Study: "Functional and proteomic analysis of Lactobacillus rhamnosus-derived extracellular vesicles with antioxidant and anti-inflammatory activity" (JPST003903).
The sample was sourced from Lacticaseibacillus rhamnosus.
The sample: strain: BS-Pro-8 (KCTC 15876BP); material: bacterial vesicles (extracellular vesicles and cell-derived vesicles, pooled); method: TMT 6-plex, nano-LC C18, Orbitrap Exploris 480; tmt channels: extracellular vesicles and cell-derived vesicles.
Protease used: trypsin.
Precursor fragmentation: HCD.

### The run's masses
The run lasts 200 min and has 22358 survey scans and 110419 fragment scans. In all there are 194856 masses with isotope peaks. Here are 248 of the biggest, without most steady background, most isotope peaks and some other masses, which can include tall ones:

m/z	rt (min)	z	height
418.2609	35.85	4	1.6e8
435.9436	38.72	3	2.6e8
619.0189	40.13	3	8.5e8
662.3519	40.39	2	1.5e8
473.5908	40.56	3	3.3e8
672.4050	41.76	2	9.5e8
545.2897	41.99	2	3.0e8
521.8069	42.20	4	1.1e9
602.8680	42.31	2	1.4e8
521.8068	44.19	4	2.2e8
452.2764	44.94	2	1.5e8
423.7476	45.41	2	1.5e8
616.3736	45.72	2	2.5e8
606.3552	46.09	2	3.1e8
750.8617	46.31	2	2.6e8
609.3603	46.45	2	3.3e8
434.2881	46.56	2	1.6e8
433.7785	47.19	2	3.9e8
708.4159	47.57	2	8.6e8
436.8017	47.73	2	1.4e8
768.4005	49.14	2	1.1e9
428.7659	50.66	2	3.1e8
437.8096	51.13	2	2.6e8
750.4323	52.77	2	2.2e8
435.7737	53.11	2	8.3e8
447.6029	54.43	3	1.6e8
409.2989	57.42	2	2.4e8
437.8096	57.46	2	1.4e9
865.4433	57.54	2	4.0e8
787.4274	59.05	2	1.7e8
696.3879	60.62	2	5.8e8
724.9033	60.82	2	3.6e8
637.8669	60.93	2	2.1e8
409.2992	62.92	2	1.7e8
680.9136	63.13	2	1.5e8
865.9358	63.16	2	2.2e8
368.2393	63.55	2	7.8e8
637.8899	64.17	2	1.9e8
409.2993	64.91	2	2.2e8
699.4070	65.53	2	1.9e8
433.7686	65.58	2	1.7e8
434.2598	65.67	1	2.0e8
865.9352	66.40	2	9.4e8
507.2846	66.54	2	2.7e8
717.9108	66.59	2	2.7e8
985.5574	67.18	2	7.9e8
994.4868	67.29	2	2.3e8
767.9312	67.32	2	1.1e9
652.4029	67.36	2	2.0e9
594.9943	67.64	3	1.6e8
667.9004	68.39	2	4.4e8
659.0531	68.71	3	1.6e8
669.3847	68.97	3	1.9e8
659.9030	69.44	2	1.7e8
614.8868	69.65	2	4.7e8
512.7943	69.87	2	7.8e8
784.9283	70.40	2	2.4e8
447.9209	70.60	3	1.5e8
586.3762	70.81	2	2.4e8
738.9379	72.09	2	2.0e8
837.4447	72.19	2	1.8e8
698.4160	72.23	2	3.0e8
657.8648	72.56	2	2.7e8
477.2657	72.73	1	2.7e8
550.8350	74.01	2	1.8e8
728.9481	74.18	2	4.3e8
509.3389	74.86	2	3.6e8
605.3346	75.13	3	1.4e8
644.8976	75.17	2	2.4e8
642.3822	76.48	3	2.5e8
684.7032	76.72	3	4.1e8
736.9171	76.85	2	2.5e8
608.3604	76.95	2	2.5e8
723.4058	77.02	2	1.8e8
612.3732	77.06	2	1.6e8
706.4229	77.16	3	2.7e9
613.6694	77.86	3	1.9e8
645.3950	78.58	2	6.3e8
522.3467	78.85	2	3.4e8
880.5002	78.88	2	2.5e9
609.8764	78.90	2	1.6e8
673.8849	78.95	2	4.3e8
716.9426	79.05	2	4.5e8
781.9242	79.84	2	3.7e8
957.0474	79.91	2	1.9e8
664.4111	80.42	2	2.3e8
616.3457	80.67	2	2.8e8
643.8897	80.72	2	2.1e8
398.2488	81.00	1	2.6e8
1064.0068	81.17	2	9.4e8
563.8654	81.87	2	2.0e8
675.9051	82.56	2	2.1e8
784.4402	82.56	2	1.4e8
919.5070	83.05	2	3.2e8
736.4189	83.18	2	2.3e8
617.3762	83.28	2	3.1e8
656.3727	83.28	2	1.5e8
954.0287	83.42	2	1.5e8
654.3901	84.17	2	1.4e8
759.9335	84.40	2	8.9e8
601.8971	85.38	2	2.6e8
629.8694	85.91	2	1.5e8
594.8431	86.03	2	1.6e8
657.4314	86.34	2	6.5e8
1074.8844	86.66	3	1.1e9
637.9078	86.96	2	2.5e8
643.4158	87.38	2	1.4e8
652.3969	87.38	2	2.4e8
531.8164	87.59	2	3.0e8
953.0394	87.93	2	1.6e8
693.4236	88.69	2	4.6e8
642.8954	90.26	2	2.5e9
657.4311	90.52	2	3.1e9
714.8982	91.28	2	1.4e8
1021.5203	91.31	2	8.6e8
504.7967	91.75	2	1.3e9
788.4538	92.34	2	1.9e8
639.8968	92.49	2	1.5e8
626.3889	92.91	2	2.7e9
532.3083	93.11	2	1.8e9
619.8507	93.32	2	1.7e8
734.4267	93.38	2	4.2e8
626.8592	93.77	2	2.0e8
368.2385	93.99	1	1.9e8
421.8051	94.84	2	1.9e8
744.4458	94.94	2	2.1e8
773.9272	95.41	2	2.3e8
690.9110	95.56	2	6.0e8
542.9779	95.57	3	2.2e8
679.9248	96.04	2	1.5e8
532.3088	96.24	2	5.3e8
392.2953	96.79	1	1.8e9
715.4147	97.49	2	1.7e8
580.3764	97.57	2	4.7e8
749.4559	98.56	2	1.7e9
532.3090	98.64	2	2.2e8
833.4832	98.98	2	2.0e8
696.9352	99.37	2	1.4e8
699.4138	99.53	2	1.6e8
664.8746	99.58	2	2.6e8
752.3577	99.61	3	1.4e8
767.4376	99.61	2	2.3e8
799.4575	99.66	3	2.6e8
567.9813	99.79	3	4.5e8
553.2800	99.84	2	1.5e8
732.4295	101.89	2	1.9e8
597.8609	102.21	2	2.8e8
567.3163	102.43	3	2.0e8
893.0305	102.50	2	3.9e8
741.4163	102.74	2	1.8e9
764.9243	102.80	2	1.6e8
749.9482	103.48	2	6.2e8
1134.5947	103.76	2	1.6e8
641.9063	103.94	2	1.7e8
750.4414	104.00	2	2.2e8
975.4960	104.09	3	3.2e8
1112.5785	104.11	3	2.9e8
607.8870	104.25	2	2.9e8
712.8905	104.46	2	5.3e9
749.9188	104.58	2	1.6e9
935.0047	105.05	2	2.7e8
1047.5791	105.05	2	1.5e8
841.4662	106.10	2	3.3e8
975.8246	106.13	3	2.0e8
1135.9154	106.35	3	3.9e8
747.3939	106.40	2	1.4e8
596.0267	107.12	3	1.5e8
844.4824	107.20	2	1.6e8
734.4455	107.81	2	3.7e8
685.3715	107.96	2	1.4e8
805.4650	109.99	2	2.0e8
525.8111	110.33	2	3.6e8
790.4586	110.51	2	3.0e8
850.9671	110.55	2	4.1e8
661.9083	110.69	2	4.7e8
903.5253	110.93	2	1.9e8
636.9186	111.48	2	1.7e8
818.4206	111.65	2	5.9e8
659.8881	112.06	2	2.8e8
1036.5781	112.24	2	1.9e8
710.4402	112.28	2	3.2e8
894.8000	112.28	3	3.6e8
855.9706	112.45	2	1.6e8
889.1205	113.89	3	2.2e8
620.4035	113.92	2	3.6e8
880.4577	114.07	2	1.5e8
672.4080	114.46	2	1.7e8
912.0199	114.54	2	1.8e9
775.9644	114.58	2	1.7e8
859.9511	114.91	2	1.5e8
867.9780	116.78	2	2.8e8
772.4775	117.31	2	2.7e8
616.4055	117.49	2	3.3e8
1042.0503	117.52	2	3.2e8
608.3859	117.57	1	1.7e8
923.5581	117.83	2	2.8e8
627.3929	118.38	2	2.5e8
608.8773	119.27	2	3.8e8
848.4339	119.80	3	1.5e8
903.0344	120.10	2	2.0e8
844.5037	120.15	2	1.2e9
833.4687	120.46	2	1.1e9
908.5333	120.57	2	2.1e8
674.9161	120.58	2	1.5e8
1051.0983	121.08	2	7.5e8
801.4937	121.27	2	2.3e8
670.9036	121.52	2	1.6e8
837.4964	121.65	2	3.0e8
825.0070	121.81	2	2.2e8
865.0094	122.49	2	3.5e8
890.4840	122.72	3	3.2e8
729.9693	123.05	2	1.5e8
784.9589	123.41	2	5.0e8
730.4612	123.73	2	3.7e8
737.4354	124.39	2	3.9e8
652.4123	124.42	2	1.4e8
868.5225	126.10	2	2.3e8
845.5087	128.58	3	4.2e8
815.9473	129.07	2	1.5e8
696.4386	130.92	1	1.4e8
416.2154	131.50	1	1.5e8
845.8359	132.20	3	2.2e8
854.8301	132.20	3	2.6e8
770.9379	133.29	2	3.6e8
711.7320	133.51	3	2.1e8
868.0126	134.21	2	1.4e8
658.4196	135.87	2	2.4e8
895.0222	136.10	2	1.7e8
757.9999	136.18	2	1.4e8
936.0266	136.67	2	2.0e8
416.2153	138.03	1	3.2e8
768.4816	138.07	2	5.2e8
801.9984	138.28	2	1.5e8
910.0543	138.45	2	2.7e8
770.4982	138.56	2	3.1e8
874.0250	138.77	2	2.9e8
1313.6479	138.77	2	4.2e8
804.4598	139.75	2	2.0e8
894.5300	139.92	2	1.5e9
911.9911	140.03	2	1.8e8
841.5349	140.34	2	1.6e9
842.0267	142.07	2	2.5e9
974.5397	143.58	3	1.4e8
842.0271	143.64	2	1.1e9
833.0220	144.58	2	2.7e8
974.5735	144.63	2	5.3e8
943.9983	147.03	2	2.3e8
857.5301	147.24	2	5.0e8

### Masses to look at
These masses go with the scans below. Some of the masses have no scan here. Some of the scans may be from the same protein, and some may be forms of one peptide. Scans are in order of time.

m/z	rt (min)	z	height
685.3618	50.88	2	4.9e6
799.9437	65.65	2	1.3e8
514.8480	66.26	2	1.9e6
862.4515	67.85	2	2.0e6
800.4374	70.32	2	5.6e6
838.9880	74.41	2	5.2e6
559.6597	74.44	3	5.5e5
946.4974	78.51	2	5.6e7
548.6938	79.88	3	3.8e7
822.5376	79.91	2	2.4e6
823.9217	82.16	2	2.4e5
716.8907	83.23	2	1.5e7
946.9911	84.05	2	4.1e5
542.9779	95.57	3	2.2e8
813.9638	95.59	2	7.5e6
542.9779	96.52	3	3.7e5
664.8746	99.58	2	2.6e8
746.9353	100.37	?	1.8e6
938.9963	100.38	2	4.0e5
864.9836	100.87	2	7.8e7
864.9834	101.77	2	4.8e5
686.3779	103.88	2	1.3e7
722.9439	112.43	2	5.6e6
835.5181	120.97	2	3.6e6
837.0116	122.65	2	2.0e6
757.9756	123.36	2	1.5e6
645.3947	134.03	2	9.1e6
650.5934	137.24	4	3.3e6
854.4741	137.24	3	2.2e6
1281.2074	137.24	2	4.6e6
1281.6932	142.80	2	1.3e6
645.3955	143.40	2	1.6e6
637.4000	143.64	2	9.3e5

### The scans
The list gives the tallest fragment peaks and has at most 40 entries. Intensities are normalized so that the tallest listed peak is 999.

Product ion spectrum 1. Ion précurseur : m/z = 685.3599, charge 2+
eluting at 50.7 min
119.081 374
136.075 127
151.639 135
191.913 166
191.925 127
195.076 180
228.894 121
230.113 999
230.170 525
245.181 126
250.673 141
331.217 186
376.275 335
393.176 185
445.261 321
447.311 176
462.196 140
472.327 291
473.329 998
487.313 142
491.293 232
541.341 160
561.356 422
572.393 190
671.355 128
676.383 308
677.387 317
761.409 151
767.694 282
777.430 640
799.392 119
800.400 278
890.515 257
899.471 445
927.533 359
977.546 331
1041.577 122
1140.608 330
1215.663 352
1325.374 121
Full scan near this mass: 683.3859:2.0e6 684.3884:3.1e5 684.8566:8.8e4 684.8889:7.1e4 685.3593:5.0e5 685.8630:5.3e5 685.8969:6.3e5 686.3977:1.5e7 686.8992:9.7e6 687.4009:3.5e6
Possible peptides:
* TQYSLTDNAK(+229.16) (0.99)
Ions assigned: 136.08 is Imm-Y | 230.11 is b2 | 230.17 is whole tag | 376.28 is y1 | 393.18 is b3 | 447.31 is y2 | 462.20 is b4-H2O | 561.36 is y3 | 676.38 is y4 | 777.43 is y5 | 890.52 is y6 | 977.55 is y7 | 1140.61 is y8

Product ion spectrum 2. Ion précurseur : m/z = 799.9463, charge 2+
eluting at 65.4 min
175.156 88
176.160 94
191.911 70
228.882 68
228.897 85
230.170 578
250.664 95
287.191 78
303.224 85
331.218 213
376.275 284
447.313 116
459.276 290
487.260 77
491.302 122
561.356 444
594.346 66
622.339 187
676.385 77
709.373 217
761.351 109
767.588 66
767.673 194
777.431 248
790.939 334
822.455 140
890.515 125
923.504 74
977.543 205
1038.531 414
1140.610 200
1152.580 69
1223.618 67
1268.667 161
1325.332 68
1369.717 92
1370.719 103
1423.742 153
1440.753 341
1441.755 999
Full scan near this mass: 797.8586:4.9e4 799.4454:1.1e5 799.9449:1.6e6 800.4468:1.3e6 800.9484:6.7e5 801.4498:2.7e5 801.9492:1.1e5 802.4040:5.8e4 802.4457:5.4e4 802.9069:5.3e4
Against scan 1, the neutral mass is about 229.17 Da heavier. Shared peaks include that scan's y1, y2, y3, y4, y5, y6, y7 and y8. Shifted by that mass: scan 1's b2 to 459.28, b3 to 622.34.
Possible peptides:
* (+229.16)-TQYSLTDNAK(+229.16) (0.99)
Ions assigned: 230.17 is whole tag | 303.22 is a1 | 331.22 is b1 | 376.28 is y1 | 447.31 is y2 | 459.28 is b2 | 561.36 is y3 | 594.35 is a3 | 622.34 is b3 | 676.39 is y4 | 709.37 is b4 | 777.43 is y5 | 790.94 is precursor-H2O^2+ | 822.46 is b5 | 890.52 is y6 | 923.50 is b6 | 977.54 is y7 | 1038.53 is b7 | 1140.61 is y8 | 1152.58 is b8 | 1223.62 is b9 | 1268.67 is y9

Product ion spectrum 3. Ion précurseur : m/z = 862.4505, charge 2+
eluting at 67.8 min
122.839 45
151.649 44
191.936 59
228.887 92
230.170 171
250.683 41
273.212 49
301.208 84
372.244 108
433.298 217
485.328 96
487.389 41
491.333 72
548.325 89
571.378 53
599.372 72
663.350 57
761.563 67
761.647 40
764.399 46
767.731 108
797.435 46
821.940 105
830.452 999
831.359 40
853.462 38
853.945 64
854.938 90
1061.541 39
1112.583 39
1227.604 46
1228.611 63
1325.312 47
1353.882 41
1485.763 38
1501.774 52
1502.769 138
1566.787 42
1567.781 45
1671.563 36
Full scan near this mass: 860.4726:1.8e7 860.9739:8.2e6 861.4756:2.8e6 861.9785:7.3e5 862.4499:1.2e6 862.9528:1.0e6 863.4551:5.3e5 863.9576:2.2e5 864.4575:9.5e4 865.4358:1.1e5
Possible peptides:
* (+229.16)-AALNM(+15.99)DVTDDGK(+229.16) (0.99)
Ions assigned: 230.17 is whole tag | 273.21 is a1 | 301.21 is b1 | 372.24 is b2 | 433.30 is y2 | 485.33 is b3 | 548.33 is y3 | 571.38 is a4 | 599.37 is b4 | 663.35 is y4 | 764.40 is y5 | 797.44 is b6-CH4SO | 830.45 is precursor-CH4SO^2+ | 853.95 is precursor-NH3^2+ | 1061.54 is b8 | 1112.58 is b9-CH4SO | 1227.60 is b10-CH4SO | 1228.61 is b10-CH4SO M+1

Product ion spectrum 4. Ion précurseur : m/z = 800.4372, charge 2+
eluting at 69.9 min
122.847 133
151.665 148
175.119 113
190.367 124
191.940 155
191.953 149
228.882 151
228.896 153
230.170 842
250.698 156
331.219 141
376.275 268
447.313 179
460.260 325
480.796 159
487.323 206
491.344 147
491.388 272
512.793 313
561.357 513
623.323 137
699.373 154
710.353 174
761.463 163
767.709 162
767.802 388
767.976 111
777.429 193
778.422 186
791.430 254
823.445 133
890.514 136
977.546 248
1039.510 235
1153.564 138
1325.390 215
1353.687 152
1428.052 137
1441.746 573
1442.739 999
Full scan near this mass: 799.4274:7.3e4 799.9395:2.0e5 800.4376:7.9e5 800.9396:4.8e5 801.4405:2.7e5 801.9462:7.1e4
Compared with scan 2, this peptide measures about 0.98 Da heavier. Shared peaks include that scan's b1, y1, y2, y3, y5, y6 and y7. Moved by the same mass: scan 2's b2 to 460.26, b3 to 623.32, b4 to 710.35, b5 to 823.45, b7 to 1039.51.
Possible peptides:
* (+229.16)-TQ(+0.98)YSLTDNAK(+229.16) (0.99)
Ions assigned: 230.17 is whole tag | 331.22 is b1 | 376.28 is y1 | 447.31 is y2 | 460.26 is b2 | 561.36 is y3 | 623.32 is b3 | 710.35 is b4 | 777.43 is y5 | 791.43 is precursor-H2O^2+ | 823.45 is b5 | 890.51 is y6 | 977.55 is y7 | 1039.51 is b7 | 1153.56 is b8

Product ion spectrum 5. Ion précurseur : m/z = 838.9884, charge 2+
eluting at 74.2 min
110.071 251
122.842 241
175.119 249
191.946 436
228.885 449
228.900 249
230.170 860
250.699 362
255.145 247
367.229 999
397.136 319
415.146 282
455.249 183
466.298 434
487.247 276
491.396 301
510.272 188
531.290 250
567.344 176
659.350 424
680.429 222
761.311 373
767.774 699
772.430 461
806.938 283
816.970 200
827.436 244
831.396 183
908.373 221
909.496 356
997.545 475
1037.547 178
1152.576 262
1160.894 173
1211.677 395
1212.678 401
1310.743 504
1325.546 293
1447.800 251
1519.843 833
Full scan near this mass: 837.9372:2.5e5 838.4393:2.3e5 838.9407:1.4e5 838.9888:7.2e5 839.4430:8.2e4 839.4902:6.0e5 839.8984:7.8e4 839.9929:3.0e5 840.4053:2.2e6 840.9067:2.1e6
Possible peptides:
* (+229.16)-HVTIGLGGPTSGVPR (0.90)
Ions assigned: 110.07 is Imm-H | 175.12 is y1 | 230.17 is whole tag | 255.15 is y2-NH3 | 367.23 is b1 | 466.30 is b2 | 567.34 is b3 | 680.43 is b4 | 827.44 is y9 | 997.55 is y11 | 1211.68 is y13 | 1212.68 is y13 M+1 | 1310.74 is y14

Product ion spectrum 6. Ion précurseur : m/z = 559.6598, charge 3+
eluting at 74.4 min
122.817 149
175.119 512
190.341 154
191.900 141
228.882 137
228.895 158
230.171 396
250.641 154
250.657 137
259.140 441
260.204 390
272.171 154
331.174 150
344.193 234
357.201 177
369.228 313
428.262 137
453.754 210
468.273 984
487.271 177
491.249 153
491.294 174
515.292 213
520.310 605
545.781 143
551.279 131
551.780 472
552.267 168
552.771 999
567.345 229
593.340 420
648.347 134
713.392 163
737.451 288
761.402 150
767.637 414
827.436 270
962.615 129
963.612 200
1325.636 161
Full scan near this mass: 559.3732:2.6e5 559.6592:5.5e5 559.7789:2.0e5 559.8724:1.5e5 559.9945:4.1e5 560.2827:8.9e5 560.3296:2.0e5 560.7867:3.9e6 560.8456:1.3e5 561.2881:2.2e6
Same neutral mass as scan 5, in a different charge state and at about the same time. Recurring here: that scan's b3, y1 and y9.
Possible peptides:
* (+229.16)-HVTIGLGGPTSGVPR (0.99)
Ions assigned: 175.12 is y1 | 230.17 is whole tag | 272.17 is y2 | 357.20 is y7^2+ | 369.23 is b5^2+ | 428.26 is y4 | 515.29 is y5 | 567.35 is b3 | 713.39 is y7 | 737.45 is b5 | 827.44 is y9

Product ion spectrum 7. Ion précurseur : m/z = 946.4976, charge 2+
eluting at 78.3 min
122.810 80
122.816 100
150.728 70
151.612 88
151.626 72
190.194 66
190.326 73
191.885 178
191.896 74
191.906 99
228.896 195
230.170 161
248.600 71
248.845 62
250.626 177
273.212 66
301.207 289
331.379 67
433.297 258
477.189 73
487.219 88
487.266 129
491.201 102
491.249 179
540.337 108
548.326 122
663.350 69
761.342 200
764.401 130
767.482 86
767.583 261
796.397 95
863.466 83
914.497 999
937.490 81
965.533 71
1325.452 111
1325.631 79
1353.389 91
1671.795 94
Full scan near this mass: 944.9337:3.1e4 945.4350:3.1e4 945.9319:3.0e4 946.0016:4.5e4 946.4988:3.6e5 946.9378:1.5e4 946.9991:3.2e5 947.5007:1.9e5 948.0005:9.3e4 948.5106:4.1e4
Against scan 3, this peptide measures about 168.09 Da heavier. Shared peaks include scan 3's b1, y2, y3, y4 and y5. Shifted by that mass: that scan's b2 to 540.34 (b4 here).
Possible peptides:
* (+229.16)-APAALNM(+15.99)DVTDDGK(+229.16) (0.98)
Ions assigned: 230.17 is whole tag | 273.21 is a1 | 301.21 is b1 | 433.30 is y2 | 540.34 is b4 | 548.33 is y3 | 663.35 is y4 | 764.40 is y5 | 796.40 is y13^2+ | 863.47 is y6 | 914.50 is b7 | 937.49 is precursor-H2O^2+ | 965.53 is b8-CH4SO

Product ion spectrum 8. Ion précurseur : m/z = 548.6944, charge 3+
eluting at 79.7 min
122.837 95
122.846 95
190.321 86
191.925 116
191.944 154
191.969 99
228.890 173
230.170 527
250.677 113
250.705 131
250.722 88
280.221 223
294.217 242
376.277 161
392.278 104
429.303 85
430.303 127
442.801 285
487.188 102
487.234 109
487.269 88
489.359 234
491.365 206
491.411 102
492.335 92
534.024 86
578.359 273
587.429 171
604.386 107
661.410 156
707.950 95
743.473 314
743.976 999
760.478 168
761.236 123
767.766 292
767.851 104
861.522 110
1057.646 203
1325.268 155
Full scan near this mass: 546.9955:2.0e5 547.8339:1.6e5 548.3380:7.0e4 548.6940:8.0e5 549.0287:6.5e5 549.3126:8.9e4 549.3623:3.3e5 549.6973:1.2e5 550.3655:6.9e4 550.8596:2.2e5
Possible peptides:
* (+229.16)-K(+229.16)PVTVGDLK(+229.16) (0.99)
Ions assigned: 230.17 is whole tag | 294.22 is b1^2+ | 376.28 is y1 | 392.28 is b3^2+ | 442.80 is b4^2+ | 489.36 is y2 | 492.34 is b5^2+ | 578.36 is b7^2+ | 587.43 is b1 | 604.39 is y3 | 661.41 is y4 | 760.48 is y5 | 861.52 is y6 | 1057.65 is y8

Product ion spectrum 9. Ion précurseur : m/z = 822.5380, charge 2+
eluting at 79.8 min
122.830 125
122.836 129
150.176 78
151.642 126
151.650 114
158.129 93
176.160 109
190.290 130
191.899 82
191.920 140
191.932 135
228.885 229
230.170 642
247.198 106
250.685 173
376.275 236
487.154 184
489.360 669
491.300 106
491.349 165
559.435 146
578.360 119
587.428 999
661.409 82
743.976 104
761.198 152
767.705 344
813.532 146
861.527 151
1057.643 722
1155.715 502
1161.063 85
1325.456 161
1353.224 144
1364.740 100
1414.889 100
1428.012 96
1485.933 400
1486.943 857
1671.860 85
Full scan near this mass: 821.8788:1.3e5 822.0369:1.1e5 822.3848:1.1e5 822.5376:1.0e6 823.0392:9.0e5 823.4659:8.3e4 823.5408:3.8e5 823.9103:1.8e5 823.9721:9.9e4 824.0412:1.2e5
Same neutral mass as scan 8, in a different charge state and at about the same time. Recurring here: that scan's b1, b7^2+, y1, y2, y4, y6 and y8.
Possible peptides:
* (+229.16)-K(+229.16)PVTVGDLK(+229.16) (0.98)
Ions assigned: 230.17 is whole tag | 376.28 is y1 | 489.36 is y2 | 559.44 is a1 | 578.36 is b7^2+ | 587.43 is b1 | 661.41 is y4 | 813.53 is precursor-H2O^2+ | 861.53 is y6 | 1057.64 is y8 | 1155.72 is b7

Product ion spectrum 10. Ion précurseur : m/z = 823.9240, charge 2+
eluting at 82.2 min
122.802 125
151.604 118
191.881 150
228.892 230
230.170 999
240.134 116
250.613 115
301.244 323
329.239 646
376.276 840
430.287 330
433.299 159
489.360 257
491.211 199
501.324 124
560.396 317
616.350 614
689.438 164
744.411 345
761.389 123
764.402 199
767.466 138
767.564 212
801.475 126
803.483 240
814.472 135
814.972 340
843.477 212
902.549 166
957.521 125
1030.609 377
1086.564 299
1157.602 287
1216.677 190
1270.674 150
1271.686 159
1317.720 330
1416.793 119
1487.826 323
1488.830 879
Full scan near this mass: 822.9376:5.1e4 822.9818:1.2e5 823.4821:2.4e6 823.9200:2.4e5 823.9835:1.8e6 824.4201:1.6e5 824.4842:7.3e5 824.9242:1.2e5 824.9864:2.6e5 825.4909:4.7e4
Possible peptides:
* APAALNMDVTDDGK(+229.16) (0.45)
Ions assigned: 230.17 is whole tag | 240.13 is b3 | 376.28 is y1 | 433.30 is y2 | 764.40 is y5

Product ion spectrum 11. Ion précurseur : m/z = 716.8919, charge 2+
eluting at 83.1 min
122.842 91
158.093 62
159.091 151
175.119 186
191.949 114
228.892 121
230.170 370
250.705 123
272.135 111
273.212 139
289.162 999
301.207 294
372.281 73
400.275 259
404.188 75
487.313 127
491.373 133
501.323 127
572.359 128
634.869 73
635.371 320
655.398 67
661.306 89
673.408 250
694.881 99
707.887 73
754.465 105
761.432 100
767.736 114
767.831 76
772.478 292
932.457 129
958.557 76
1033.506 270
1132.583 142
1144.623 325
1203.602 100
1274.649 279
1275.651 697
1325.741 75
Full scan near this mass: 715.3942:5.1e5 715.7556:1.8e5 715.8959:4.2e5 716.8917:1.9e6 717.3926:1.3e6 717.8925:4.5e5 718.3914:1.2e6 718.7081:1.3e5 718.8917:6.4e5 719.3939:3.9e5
Possible peptides:
* (+229.16)-AVTATVWADGGR (0.99)
Ions assigned: 158.09 is y1-NH3 | 159.09 is Imm-W | 175.12 is y1 | 230.17 is whole tag | 272.14 is y3-NH3 | 273.21 is a1 | 289.16 is y3 | 301.21 is b1 | 372.28 is a2 | 400.28 is b2 | 404.19 is y4 | 501.32 is b3 | 572.36 is b4 | 655.40 is b5-H2O | 661.31 is y6 | 673.41 is b5 | 707.89 is precursor-H2O^2+ | 754.47 is b6-H2O | 772.48 is b6 | 932.46 is y9 | 958.56 is b7 | 1033.51 is y10 | 1132.58 is y11 | 1144.62 is b9

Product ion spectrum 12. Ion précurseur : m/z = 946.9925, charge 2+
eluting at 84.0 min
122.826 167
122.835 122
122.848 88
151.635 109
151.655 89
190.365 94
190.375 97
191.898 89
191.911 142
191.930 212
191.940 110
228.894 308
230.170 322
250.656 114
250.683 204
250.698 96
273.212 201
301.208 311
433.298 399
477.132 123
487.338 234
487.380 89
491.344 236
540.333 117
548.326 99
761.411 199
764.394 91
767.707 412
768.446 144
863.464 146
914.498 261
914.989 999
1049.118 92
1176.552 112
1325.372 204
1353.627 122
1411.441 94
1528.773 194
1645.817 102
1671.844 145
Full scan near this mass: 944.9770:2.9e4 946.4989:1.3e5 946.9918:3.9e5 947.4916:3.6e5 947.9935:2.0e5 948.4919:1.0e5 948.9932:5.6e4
Compared with scan 7, the neutral mass is about 0.99 Da heavier. Shared peaks include scan 7's b1, b4, y2, y3, y5 and y6.
Possible peptides:
* (+229.16)-APAALN(+0.98)M(+15.99)DVTDDGK(+229.16) (0.95)
Ions assigned: 230.17 is whole tag | 273.21 is a1 | 301.21 is b1 | 433.30 is y2 | 540.33 is b4 | 548.33 is y3 | 764.39 is y5 | 768.45 is b6 | 863.46 is y6 | 914.99 is precursor-CH4SO^2+ | 1176.55 is y9-CH4SO | 1353.63 is y10 | 1528.77 is y13-CH4SO

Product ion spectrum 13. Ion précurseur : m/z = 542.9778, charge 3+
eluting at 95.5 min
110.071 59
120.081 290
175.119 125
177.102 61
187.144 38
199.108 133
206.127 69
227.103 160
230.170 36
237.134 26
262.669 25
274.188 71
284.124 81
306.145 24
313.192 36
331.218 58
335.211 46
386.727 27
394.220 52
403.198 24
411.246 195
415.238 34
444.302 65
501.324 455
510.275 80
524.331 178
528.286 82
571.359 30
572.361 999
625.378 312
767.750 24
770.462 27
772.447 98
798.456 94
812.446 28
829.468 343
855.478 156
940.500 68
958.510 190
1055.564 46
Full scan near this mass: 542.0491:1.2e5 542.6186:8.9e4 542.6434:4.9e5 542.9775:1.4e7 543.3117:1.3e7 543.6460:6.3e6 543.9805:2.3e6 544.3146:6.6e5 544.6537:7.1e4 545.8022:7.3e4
Possible peptides:
* (+229.16)-TLGAPEGFTIHVR (0.99)
Ions assigned: 110.07 is Imm-H | 120.08 is Imm-F | 175.12 is y1 | 199.11 is PE-CO internal | 206.13 is y3^2+ | 227.10 is PE internal | 230.17 is whole tag | 237.13 is HV internal | 262.67 is y4^2+ | 274.19 is y2 | 284.12 is PEG internal | 306.15 is GFT internal | 313.19 is y5^2+ | 331.22 is b1 | 386.73 is y6^2+ | 394.22 is y3-NH3 | 411.25 is y3 | 415.24 is y7^2+ | 444.30 is b2 | 501.32 is b3 | 524.33 is y4 | 528.29 is y9^2+ | 572.36 is b4 | 625.38 is y5 | 770.46 is a6 | 772.45 is y6 | 798.46 is b6 | 812.45 is y7-NH3 | 829.47 is y7 | 855.48 is b7 | 940.50 is y8-H2O | 958.51 is y8 | 1055.56 is y9

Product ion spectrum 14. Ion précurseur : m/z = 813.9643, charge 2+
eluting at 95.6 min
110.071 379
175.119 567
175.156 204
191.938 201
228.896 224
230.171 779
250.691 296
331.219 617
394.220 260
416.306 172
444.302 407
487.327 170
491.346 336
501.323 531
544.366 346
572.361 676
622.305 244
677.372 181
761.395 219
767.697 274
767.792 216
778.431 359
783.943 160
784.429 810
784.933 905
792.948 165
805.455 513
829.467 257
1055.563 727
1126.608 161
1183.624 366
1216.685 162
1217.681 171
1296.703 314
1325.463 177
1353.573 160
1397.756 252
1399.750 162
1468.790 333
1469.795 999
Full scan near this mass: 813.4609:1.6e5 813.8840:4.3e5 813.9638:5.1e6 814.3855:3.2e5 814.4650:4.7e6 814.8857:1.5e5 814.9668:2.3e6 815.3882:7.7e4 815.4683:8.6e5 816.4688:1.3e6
Same neutral mass as scan 13, in a different charge state and at about the same time. The peaks in common include that scan's b1, b2, b3, b4, y1, y7 and y9.
Possible peptides:
* (+229.16)-TLGAPEGFTIHVR (0.99)
Ions assigned: 110.07 is Imm-H | 175.12 is y1 | 230.17 is whole tag | 331.22 is b1 | 394.22 is y3-NH3 | 416.31 is a2 | 444.30 is b2 | 501.32 is b3 | 544.37 is a4 | 572.36 is b4 | 677.37 is b11^2+ | 805.46 is precursor-NH3^2+ | 829.47 is y7 | 1055.56 is y9 | 1126.61 is y10 | 1183.62 is y11 | 1216.69 is b10 | 1217.68 is b10 M+1 | 1296.70 is y12

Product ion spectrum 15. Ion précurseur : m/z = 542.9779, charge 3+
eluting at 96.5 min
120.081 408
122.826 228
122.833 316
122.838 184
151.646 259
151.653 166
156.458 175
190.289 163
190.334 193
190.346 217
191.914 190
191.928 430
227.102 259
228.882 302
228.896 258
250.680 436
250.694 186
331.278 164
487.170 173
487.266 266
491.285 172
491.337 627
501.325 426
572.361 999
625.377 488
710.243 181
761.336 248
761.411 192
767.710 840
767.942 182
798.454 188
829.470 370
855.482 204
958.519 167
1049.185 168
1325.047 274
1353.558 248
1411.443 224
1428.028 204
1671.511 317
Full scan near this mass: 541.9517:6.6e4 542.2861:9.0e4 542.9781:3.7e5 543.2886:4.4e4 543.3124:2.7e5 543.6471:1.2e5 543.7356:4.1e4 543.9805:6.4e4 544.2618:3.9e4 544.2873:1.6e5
Same precursor as scan 13. The peaks in common include scan 13's b3, b4, b6, b7, y5, y7 and y8.
Possible peptides:
* (+229.16)-TLGAPEGFTIHVR (0.99)
Ions assigned: 120.08 is Imm-F | 501.33 is b3 | 572.36 is b4 | 625.38 is y5 | 798.45 is b6 | 829.47 is y7 | 855.48 is b7 | 958.52 is y8

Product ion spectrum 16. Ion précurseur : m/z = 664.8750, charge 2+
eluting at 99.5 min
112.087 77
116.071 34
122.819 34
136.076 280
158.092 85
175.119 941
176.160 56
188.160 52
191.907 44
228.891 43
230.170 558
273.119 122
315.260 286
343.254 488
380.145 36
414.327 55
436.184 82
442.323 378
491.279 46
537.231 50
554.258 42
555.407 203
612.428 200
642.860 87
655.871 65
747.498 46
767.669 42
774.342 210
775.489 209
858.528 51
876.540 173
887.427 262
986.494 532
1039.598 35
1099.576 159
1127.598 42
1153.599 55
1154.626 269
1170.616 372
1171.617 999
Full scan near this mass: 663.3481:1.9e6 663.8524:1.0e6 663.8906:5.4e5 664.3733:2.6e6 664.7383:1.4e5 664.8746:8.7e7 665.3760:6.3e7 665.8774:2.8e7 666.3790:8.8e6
Possible peptides:
* (+229.16)-IVIGYTYDR (0.99)
Ions assigned: 112.09 is Imm-R-NH3 | 136.08 is Imm-Y | 158.09 is y1-NH3 | 175.12 is y1 | 230.17 is whole tag | 273.12 is y2-NH3 | 315.26 is a1 | 343.25 is b1 | 380.15 is TYD internal | 414.33 is a2 | 436.18 is y3-NH3 | 442.32 is b2 | 537.23 is y4-NH3 | 554.26 is y4 | 555.41 is b3 | 612.43 is b4 | 655.87 is precursor-H2O^2+ | 747.50 is a5 | 774.34 is y6 | 775.49 is b5 | 858.53 is b6-H2O | 876.54 is b6 | 887.43 is y7 | 986.49 is y8 | 1039.60 is b7 | 1154.63 is b8

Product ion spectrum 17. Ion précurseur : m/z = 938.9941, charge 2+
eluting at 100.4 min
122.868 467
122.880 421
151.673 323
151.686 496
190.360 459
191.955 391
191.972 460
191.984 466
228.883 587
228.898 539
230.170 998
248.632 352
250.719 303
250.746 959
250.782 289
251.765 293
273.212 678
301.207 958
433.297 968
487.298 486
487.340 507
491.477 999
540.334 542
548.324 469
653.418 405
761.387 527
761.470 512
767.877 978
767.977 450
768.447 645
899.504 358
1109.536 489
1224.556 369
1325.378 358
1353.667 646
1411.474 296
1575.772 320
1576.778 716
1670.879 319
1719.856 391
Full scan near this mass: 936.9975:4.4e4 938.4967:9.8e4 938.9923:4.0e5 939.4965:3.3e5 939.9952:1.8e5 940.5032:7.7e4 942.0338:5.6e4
Against scan 12, the neutral mass is about 16.00 Da lighter. Shared peaks include scan 12's b1, b4, b6, y2 and y3.
Possible peptides:
* (+229.16)-APAALN(+0.98)MDVTDDGK(+229.16) (0.75)
Ions assigned: 230.17 is whole tag | 273.21 is a1 | 301.21 is b1 | 433.30 is y2 | 540.33 is b4 | 548.32 is y3 | 653.42 is b5 | 768.45 is b6 | 1109.54 is y8 | 1224.56 is y9 | 1576.78 is y13

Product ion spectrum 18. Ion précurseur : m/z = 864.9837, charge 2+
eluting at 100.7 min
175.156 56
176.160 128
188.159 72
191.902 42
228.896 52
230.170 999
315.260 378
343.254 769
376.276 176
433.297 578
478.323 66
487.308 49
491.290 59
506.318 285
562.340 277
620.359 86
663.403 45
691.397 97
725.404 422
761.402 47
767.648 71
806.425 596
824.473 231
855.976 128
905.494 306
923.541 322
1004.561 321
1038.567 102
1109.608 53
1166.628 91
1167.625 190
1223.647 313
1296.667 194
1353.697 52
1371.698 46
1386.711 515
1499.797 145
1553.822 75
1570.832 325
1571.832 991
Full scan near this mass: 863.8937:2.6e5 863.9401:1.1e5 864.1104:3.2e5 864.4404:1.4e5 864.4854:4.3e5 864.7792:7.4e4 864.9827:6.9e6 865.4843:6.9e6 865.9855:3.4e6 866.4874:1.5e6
Possible peptides:
* (+229.16)-IYGGADVVYEGK(+229.16) (0.99)
Ions assigned: 230.17 is whole tag | 315.26 is a1 | 343.25 is b1 | 376.28 is y1 | 433.30 is y2 | 478.32 is a2 | 506.32 is b2 | 562.34 is y3 | 620.36 is b4 | 663.40 is a5 | 691.40 is b5 | 725.40 is y4 | 806.43 is b6 | 824.47 is y5 | 855.98 is precursor-H2O^2+ | 905.49 is b7 | 923.54 is y6 | 1004.56 is b8 | 1038.57 is y7 | 1109.61 is y8 | 1166.63 is y9 | 1167.63 is b9 | 1223.65 is y10 | 1296.67 is b10 | 1353.70 is b11 | 1386.71 is y11

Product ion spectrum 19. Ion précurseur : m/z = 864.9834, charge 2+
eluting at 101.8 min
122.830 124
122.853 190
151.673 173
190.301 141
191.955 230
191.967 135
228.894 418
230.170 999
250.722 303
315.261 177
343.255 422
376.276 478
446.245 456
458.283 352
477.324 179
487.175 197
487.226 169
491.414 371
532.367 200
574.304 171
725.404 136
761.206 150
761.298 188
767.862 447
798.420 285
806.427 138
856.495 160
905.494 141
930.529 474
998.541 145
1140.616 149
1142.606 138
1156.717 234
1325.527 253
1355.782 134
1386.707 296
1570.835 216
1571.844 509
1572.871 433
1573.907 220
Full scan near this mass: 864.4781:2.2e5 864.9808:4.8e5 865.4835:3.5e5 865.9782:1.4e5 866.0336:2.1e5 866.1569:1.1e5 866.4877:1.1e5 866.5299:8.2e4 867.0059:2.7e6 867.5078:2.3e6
The same precursor as scan 18. The peaks in common include that scan's b1, b6, b7, y1, y4 and y11.
Possible peptides:
* (+229.16)-IYGGADVVYEGK(+229.16) (0.90)
Ions assigned: 230.17 is whole tag | 315.26 is a1 | 343.26 is b1 | 376.28 is y1 | 725.40 is y4 | 806.43 is b6 | 905.49 is b7 | 1386.71 is y11

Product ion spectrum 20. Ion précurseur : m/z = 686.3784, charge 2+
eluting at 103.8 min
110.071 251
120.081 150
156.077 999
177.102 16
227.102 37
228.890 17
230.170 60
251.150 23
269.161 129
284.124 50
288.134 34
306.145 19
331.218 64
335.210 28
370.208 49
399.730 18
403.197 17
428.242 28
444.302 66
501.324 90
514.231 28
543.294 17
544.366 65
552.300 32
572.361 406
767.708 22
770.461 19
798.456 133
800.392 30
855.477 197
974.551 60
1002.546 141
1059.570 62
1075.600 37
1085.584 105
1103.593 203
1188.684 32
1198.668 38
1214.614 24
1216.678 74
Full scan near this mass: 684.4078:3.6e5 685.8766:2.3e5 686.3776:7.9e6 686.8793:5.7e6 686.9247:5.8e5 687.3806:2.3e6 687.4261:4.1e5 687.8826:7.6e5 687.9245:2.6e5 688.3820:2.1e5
Compared with scan 13, this peptide measures about 255.17 Da lighter. Recurring here: scan 13's b1, b2, b3, b4, b6 and b7. Shifted by that mass: that scan's y3 to 156.08 (y1 here), y4 to 269.16 (y2 here), y5 to 370.21 (y3 here), y9 to 800.39 (y7 here).
Possible peptides:
* (+229.16)-TLGAPEGFTIH (0.99)
Ions assigned: 110.07 is Imm-H | 120.08 is Imm-F | 156.08 is y1 | 227.10 is PE internal | 230.17 is whole tag | 251.15 is y2-H2O | 269.16 is y2 | 284.12 is PEG internal | 288.13 is GFT-H2O internal | 306.15 is GFT internal | 331.22 is b1 | 370.21 is y3 | 444.30 is b2 | 501.32 is b3 | 544.37 is a4 | 572.36 is b4 | 770.46 is a6 | 798.46 is b6 | 800.39 is y7 | 855.48 is b7 | 974.55 is a8 | 1002.55 is b8 | 1075.60 is a9 | 1085.58 is b9-H2O | 1103.59 is b9 | 1188.68 is a10 | 1198.67 is b10-H2O | 1216.68 is b10

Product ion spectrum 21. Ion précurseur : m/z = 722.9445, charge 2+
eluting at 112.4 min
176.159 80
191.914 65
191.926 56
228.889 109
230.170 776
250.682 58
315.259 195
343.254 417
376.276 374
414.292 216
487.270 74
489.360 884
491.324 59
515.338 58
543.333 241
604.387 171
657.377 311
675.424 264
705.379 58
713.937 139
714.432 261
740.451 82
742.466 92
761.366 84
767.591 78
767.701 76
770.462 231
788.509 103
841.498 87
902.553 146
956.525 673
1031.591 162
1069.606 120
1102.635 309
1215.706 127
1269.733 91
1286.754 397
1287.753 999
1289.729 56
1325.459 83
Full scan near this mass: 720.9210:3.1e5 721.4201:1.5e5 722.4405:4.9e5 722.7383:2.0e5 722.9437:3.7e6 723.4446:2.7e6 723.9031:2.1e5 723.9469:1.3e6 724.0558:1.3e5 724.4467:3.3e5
Possible peptides:
* (+229.16)-LAENIADLK(+229.16) (0.99)
Ions assigned: 230.17 is whole tag | 315.26 is a1 | 343.25 is b1 | 376.28 is y1 | 414.29 is b2 | 489.36 is y2 | 515.34 is a3 | 543.33 is b3 | 604.39 is y3 | 657.38 is b4 | 675.42 is y4 | 713.94 is precursor-H2O^2+ | 714.43 is precursor-NH3^2+ | 742.47 is a5 | 770.46 is b5 | 788.51 is y5 | 841.50 is b6 | 902.55 is y6 | 956.53 is b7 | 1031.59 is y7 | 1069.61 is b8 | 1102.64 is y8

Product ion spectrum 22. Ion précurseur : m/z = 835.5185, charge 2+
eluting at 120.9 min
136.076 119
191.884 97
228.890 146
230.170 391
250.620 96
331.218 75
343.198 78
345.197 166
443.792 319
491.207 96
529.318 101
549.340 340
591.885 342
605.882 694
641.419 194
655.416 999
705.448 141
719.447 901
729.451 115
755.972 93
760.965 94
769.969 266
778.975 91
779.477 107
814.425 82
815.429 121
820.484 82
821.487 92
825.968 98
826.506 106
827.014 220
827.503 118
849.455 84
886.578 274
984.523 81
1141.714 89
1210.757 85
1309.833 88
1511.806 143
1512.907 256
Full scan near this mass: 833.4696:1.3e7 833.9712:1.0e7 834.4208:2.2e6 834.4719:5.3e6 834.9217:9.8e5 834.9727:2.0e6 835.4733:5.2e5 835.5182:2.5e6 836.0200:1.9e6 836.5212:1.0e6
Possible peptides:
* (+229.16)-DALK(+229.16)PNLVQTL (0.99)
Ions assigned: 230.17 is whole tag | 343.20 is y3-H2O | 345.20 is b1 | 529.32 is b3 | 549.34 is b6^2+ | 605.88 is b7^2+ | 655.42 is b8^2+ | 719.45 is b9^2+ | 760.97 is b10-H2O^2+ | 769.97 is b10^2+ | 826.51 is precursor-H2O^2+ | 886.58 is b4 | 1141.71 is y8 | 1210.76 is b7 | 1309.83 is b8

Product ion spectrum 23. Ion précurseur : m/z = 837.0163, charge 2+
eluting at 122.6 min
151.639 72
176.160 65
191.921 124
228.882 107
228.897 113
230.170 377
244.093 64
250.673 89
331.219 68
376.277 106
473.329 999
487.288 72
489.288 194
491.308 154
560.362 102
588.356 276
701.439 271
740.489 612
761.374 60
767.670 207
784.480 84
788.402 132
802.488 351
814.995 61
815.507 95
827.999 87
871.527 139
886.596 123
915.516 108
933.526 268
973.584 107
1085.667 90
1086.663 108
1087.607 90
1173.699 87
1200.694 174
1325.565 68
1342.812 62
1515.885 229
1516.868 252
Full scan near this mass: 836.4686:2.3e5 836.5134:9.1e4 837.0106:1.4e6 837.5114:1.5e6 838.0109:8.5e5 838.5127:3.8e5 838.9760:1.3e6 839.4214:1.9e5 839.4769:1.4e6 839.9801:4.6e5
Possible peptides:
* (+229.16)-TGTVLTMPGLPK(+229.16) (0.90)
Ions assigned: 230.17 is whole tag | 331.22 is b1 | 376.28 is y1 | 473.33 is y2 | 489.29 is b3 | 560.36 is a4 | 588.36 is b4 | 701.44 is b5 | 740.49 is y5 | 784.48 is b6-H2O | 802.49 is b6 | 828.00 is precursor-H2O^2+ | 871.53 is y6 | 915.52 is b7-H2O | 933.53 is b7 | 1085.67 is y8 | 1086.66 is y8 M+1 | 1087.61 is b9 | 1200.69 is b10 | 1342.81 is y11

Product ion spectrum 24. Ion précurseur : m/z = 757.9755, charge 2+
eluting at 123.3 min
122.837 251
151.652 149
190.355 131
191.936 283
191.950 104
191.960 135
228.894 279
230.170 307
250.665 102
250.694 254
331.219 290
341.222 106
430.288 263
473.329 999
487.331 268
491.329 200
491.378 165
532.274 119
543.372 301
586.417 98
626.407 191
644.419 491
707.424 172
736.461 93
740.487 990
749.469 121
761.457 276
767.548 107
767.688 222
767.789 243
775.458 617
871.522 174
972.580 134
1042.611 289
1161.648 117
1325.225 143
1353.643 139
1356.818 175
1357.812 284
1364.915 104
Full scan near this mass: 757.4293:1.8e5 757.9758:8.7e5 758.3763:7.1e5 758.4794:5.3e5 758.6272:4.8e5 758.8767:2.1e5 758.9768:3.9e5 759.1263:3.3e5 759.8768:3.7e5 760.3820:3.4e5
Against scan 23, this peptide measures about 158.08 Da lighter. The peaks in common include scan 23's b1, y2, y5 and y6. Shifted by that mass: that scan's b6 to 644.42 (b4 here), b7 to 775.46 (b5 here), b10 to 1042.61 (b8 here).
Possible peptides:
* (+229.16)-TVLTMPGLPK(+229.16) (0.99)
Ions assigned: 230.17 is whole tag | 331.22 is b1 | 430.29 is b2 | 473.33 is y2 | 543.37 is b3 | 586.42 is y3 | 626.41 is b4-H2O | 644.42 is b4 | 740.49 is y5 | 749.47 is precursor-NH3^2+ | 775.46 is b5 | 871.52 is y6 | 972.58 is y7 | 1042.61 is b8

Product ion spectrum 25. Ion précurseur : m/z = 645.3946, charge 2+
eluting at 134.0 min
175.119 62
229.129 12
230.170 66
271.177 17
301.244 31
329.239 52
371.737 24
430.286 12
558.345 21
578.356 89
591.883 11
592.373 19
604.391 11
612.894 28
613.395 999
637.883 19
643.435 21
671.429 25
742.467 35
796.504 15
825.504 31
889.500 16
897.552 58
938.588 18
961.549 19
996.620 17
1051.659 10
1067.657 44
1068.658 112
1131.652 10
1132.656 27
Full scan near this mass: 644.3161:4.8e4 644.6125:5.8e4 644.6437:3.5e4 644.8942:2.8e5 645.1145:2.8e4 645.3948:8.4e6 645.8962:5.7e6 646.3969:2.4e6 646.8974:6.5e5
Possible peptides:
* (+229.16)-VTGAIAM(+15.99)LLR (0.99)
Ions assigned: 175.12 is y1 | 230.17 is whole tag | 271.18 is y2-NH3 | 301.24 is a1 | 329.24 is b1 | 430.29 is b2 | 558.35 is b4 | 613.40 is precursor-CH4SO^2+ | 643.44 is a5 | 671.43 is b5 | 742.47 is b6 | 796.50 is y8-CH4SO | 825.50 is b7-CH4SO | 889.50 is b7 | 897.55 is y9-CH4SO | 938.59 is b8-CH4SO | 961.55 is y9

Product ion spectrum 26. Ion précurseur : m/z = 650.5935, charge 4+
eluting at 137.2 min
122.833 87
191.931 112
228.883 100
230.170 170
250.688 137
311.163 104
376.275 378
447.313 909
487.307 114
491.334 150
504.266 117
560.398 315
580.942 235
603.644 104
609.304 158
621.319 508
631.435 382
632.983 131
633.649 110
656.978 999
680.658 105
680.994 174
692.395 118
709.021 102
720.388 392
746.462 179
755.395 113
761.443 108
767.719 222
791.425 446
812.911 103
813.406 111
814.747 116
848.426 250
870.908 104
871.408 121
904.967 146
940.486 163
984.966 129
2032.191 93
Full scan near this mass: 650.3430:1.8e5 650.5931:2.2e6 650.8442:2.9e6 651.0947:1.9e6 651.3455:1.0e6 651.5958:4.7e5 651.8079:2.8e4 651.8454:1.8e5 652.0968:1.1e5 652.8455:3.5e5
Possible peptides:
* (+229.16)-YNGGVALADLQQENLDALAK(+229.16) with a calcium ion in place of two protons (+37.947 Da); the site is not settled (0.90)
Ions assigned: 230.17 is whole tag | 376.28 is y1 | 447.31 is y2 | 560.40 is y3 | 621.32 is b4 | 631.44 is y4 | 692.40 is a5 | 720.39 is b5 | 746.46 is y5 | 755.40 is y11^2+ | 791.43 is b6 | 812.91 is y12^2+ | 813.41 is y12^2+ M+1 | 848.43 is y13^2+ | 904.97 is y14^2+ | 940.49 is y15^2+

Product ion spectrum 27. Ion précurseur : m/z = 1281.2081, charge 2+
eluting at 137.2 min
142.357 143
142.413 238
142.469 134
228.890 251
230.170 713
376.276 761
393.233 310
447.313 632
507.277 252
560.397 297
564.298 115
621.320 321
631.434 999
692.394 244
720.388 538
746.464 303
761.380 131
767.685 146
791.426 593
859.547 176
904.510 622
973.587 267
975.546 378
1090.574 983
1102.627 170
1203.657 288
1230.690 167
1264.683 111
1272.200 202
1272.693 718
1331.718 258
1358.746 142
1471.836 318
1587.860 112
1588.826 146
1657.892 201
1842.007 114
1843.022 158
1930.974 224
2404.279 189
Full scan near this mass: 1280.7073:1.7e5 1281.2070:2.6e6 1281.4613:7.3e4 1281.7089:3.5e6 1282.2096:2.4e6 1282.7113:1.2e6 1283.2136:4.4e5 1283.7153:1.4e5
Against scan 26, this peptide measures about 37.94 Da lighter. The peaks in common include that scan's b4, b5, b6, y1, y2, y3, y4 and y5.
Possible peptides:
* (+229.16)-YNGGVALADLQQENLDALAK(+229.16) (0.99)
Ions assigned: 230.17 is whole tag | 376.28 is y1 | 393.23 is b1 | 447.31 is y2 | 507.28 is b2 | 560.40 is y3 | 564.30 is b3 | 621.32 is b4 | 631.43 is y4 | 692.39 is a5 | 720.39 is b5 | 746.46 is y5 | 791.43 is b6 | 859.55 is y6 | 904.51 is b7 | 973.59 is y7 | 975.55 is b8 | 1090.57 is b9 | 1102.63 is y8 | 1203.66 is b10 | 1230.69 is y9 | 1272.20 is precursor-H2O^2+ | 1272.69 is precursor-NH3^2+ | 1331.72 is b11 | 1358.75 is y10 | 1471.84 is y11 | 1588.83 is b13 | 1657.89 is y13 | 1842.01 is y15 | 1843.02 is y15 M+1 | 1930.97 is b16

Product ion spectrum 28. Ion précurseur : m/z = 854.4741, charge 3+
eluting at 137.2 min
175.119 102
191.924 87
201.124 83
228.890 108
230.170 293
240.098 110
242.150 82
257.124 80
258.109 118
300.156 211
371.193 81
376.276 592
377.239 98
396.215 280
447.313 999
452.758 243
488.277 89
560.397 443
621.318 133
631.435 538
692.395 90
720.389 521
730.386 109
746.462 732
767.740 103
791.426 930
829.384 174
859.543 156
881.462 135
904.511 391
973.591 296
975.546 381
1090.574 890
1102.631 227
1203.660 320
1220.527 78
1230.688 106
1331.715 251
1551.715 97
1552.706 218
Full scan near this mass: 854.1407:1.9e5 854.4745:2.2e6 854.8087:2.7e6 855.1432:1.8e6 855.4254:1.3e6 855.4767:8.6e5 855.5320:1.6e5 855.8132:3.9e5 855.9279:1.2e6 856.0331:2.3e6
The same neutral mass as scan 27, at another charge and at about the same time. Recurring here: scan 27's y2, y3, y4, y5, y6, y7, y8 and y9.
Possible peptides:
* (+229.16)-YNGGVALADLQQENLDALAK(+229.16) (0.99)
Ions assigned: 230.17 is whole tag | 240.10 is QE-H2O internal | 242.15 is LQ internal | 257.12 is QQ internal | 258.11 is QE internal | 300.16 is LAD internal | 371.19 is ALAD internal | 376.28 is y1 | 447.31 is y2 | 560.40 is y3 | 621.32 is b4 | 631.44 is y4 | 692.40 is a5 | 720.39 is b5 | 746.46 is y5 | 791.43 is b6 | 859.54 is y6 | 904.51 is b7 | 973.59 is y7 | 975.55 is b8 | 1090.57 is b9 | 1102.63 is y8 | 1203.66 is b10 | 1230.69 is y9 | 1331.72 is b11

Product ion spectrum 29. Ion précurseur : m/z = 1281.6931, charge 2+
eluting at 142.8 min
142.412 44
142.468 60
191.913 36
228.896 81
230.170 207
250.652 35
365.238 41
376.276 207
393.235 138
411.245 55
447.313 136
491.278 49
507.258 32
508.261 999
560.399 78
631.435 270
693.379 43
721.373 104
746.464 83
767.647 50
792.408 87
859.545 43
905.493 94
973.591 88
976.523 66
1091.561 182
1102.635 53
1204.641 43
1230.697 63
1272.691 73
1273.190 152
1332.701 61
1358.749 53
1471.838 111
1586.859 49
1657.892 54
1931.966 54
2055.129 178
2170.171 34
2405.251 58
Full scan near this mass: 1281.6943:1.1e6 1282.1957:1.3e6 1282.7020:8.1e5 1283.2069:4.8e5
Relative to scan 27, the neutral mass is about 0.97 Da heavier. Recurring here: that scan's y5, y6, y7, y8, y9, y10, y11 and y13. Moved by the same mass: that scan's b5 to 721.37, b6 to 792.41, b7 to 905.49, b8 to 976.52, b9 to 1091.56.
Possible peptides:
* (+229.16)-YN(+0.98)GGVALADLQQENLDALAK(+229.16) (0.99)
Ions assigned: 230.17 is whole tag | 365.24 is a1 | 376.28 is y1 | 393.24 is b1 | 447.31 is y2 | 508.26 is b2 | 560.40 is y3 | 631.44 is y4 | 693.38 is a5 | 721.37 is b5 | 746.46 is y5 | 792.41 is b6 | 859.55 is y6 | 905.49 is b7 | 973.59 is y7 | 976.52 is b8 | 1091.56 is b9 | 1102.64 is y8 | 1204.64 is b10 | 1230.70 is y9 | 1272.69 is precursor-H2O^2+ | 1273.19 is precursor-NH3^2+ | 1332.70 is b11 | 1358.75 is y10 | 1471.84 is y11 | 1586.86 is y12 | 1657.89 is y13 | 1931.97 is b16 | 2055.13 is y18 | 2170.17 is y19

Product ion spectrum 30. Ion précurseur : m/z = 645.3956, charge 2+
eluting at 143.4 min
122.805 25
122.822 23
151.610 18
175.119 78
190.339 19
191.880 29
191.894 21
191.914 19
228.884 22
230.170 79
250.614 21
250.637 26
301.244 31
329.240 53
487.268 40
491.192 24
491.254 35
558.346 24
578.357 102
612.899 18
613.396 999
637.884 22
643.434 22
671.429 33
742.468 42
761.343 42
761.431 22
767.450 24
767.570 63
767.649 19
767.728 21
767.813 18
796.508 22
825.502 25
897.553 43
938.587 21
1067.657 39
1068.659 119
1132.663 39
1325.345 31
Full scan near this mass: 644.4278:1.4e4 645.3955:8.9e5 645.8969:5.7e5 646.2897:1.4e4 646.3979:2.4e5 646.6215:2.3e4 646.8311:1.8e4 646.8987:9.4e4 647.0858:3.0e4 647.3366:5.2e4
Same precursor as scan 25, but 9 min later. The peaks in common include that scan's b1, b4, b5, b6 and y1.
Possible peptides:
* (+229.16)-VTGAIAM(+15.99)LLR (0.90)
Ions assigned: 175.12 is y1 | 230.17 is whole tag | 301.24 is a1 | 329.24 is b1 | 558.35 is b4 | 613.40 is precursor-CH4SO^2+ | 643.43 is a5 | 671.43 is b5 | 742.47 is b6 | 796.51 is y8-CH4SO | 825.50 is b7-CH4SO | 897.55 is y9-CH4SO | 938.59 is b8-CH4SO

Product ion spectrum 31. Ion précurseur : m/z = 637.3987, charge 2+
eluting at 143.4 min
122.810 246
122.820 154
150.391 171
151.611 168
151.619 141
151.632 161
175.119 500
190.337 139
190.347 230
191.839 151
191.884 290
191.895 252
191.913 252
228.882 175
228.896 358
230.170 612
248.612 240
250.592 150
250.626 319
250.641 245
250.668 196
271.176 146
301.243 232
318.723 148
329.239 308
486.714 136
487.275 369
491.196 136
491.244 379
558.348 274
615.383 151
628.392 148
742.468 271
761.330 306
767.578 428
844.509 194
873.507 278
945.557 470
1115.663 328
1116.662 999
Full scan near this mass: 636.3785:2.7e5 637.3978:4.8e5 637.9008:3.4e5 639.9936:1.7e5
Against scan 25, this peptide measures about 15.99 Da lighter. The peaks in common include that scan's b1, b4, b6 and y1. Shifted by that mass: scan 25's b7 to 873.51, y9 to 945.56.
Possible peptides:
* (+229.16)-VTGAIAMLLR (0.99)
Ions assigned: 175.12 is y1 | 230.17 is whole tag | 271.18 is y2-NH3 | 301.24 is a1 | 329.24 is b1 | 558.35 is b4 | 628.39 is precursor-H2O^2+ | 742.47 is b6 | 844.51 is y8 | 873.51 is b7 | 945.56 is y9

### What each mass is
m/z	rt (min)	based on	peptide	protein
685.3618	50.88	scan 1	TQYSLTDNAK(+229.16)	fhs
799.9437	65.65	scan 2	(+229.16)-TQYSLTDNAK(+229.16)	fhs
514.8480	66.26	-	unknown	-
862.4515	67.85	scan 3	(+229.16)-AALNM(+15.99)DVTDDGK(+229.16)	fhs
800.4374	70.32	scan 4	(+229.16)-TQ(+0.98)YSLTDNAK(+229.16)	fhs
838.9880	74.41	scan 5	(+229.16)-HVTIGLGGPTSGVPR	fhs
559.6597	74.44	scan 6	(+229.16)-HVTIGLGGPTSGVPR	fhs
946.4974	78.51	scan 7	(+229.16)-APAALNM(+15.99)DVTDDGK(+229.16)	fhs
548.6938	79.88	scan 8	(+229.16)-K(+229.16)PVTVGDLK(+229.16)	fhs
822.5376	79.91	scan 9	(+229.16)-K(+229.16)PVTVGDLK(+229.16)	fhs
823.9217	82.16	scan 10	APAALNMDVTDDGK(+229.16) (only a guess)	fhs, if the peptide is right
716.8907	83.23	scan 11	(+229.16)-AVTATVWADGGR	fhs
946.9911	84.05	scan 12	(+229.16)-APAALN(+0.98)M(+15.99)DVTDDGK(+229.16)	fhs
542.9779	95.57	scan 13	(+229.16)-TLGAPEGFTIHVR	fhs
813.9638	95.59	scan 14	(+229.16)-TLGAPEGFTIHVR	fhs
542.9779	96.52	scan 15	(+229.16)-TLGAPEGFTIHVR	fhs
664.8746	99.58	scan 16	(+229.16)-IVIGYTYDR	fhs
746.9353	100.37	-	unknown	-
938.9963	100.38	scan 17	(+229.16)-APAALN(+0.98)MDVTDDGK(+229.16) (uncertain)	fhs, if the peptide is right
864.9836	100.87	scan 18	(+229.16)-IYGGADVVYEGK(+229.16)	fhs
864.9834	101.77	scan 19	(+229.16)-IYGGADVVYEGK(+229.16)	fhs
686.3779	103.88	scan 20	(+229.16)-TLGAPEGFTIH	fhs
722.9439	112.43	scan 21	(+229.16)-LAENIADLK(+229.16)	fhs
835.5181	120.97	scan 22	(+229.16)-DALK(+229.16)PNLVQTL	fhs
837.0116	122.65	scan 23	(+229.16)-TGTVLTMPGLPK(+229.16)	fhs
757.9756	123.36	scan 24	(+229.16)-TVLTMPGLPK(+229.16)	fhs
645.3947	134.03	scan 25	(+229.16)-VTGAIAM(+15.99)LLR	fhs
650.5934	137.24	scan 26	(+229.16)-YNGGVALADLQQENLDALAK(+229.16) with a calcium ion in place of two protons (+37.947 Da) (unlocalised)	fhs
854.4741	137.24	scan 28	(+229.16)-YNGGVALADLQQENLDALAK(+229.16)	fhs
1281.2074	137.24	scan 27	(+229.16)-YNGGVALADLQQENLDALAK(+229.16)	fhs
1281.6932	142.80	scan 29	(+229.16)-YN(+0.98)GGVALADLQQENLDALAK(+229.16)	fhs
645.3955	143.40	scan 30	(+229.16)-VTGAIAM(+15.99)LLR	fhs
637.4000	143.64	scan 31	(+229.16)-VTGAIAMLLR	fhs

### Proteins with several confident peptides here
- Scans 1, 2, 3, 4, 5, 6, 7, 8, 9, 11, 12, 13, 14, 15, 16, 18, 19, 20, 21, 22, 23, 24, 25, 26, 27, 28, 29, 30 and 31: 16 peptides of Formate--tetrahydrofolate ligase (fhs, A0A7Y7QGR9). These scans cover residues 178-192, 210-218, 224-262, 338-357, 405-416, 456-467, 490-512 and 527-552 of its 557 residues. Scans 10 and 17 may belong here too.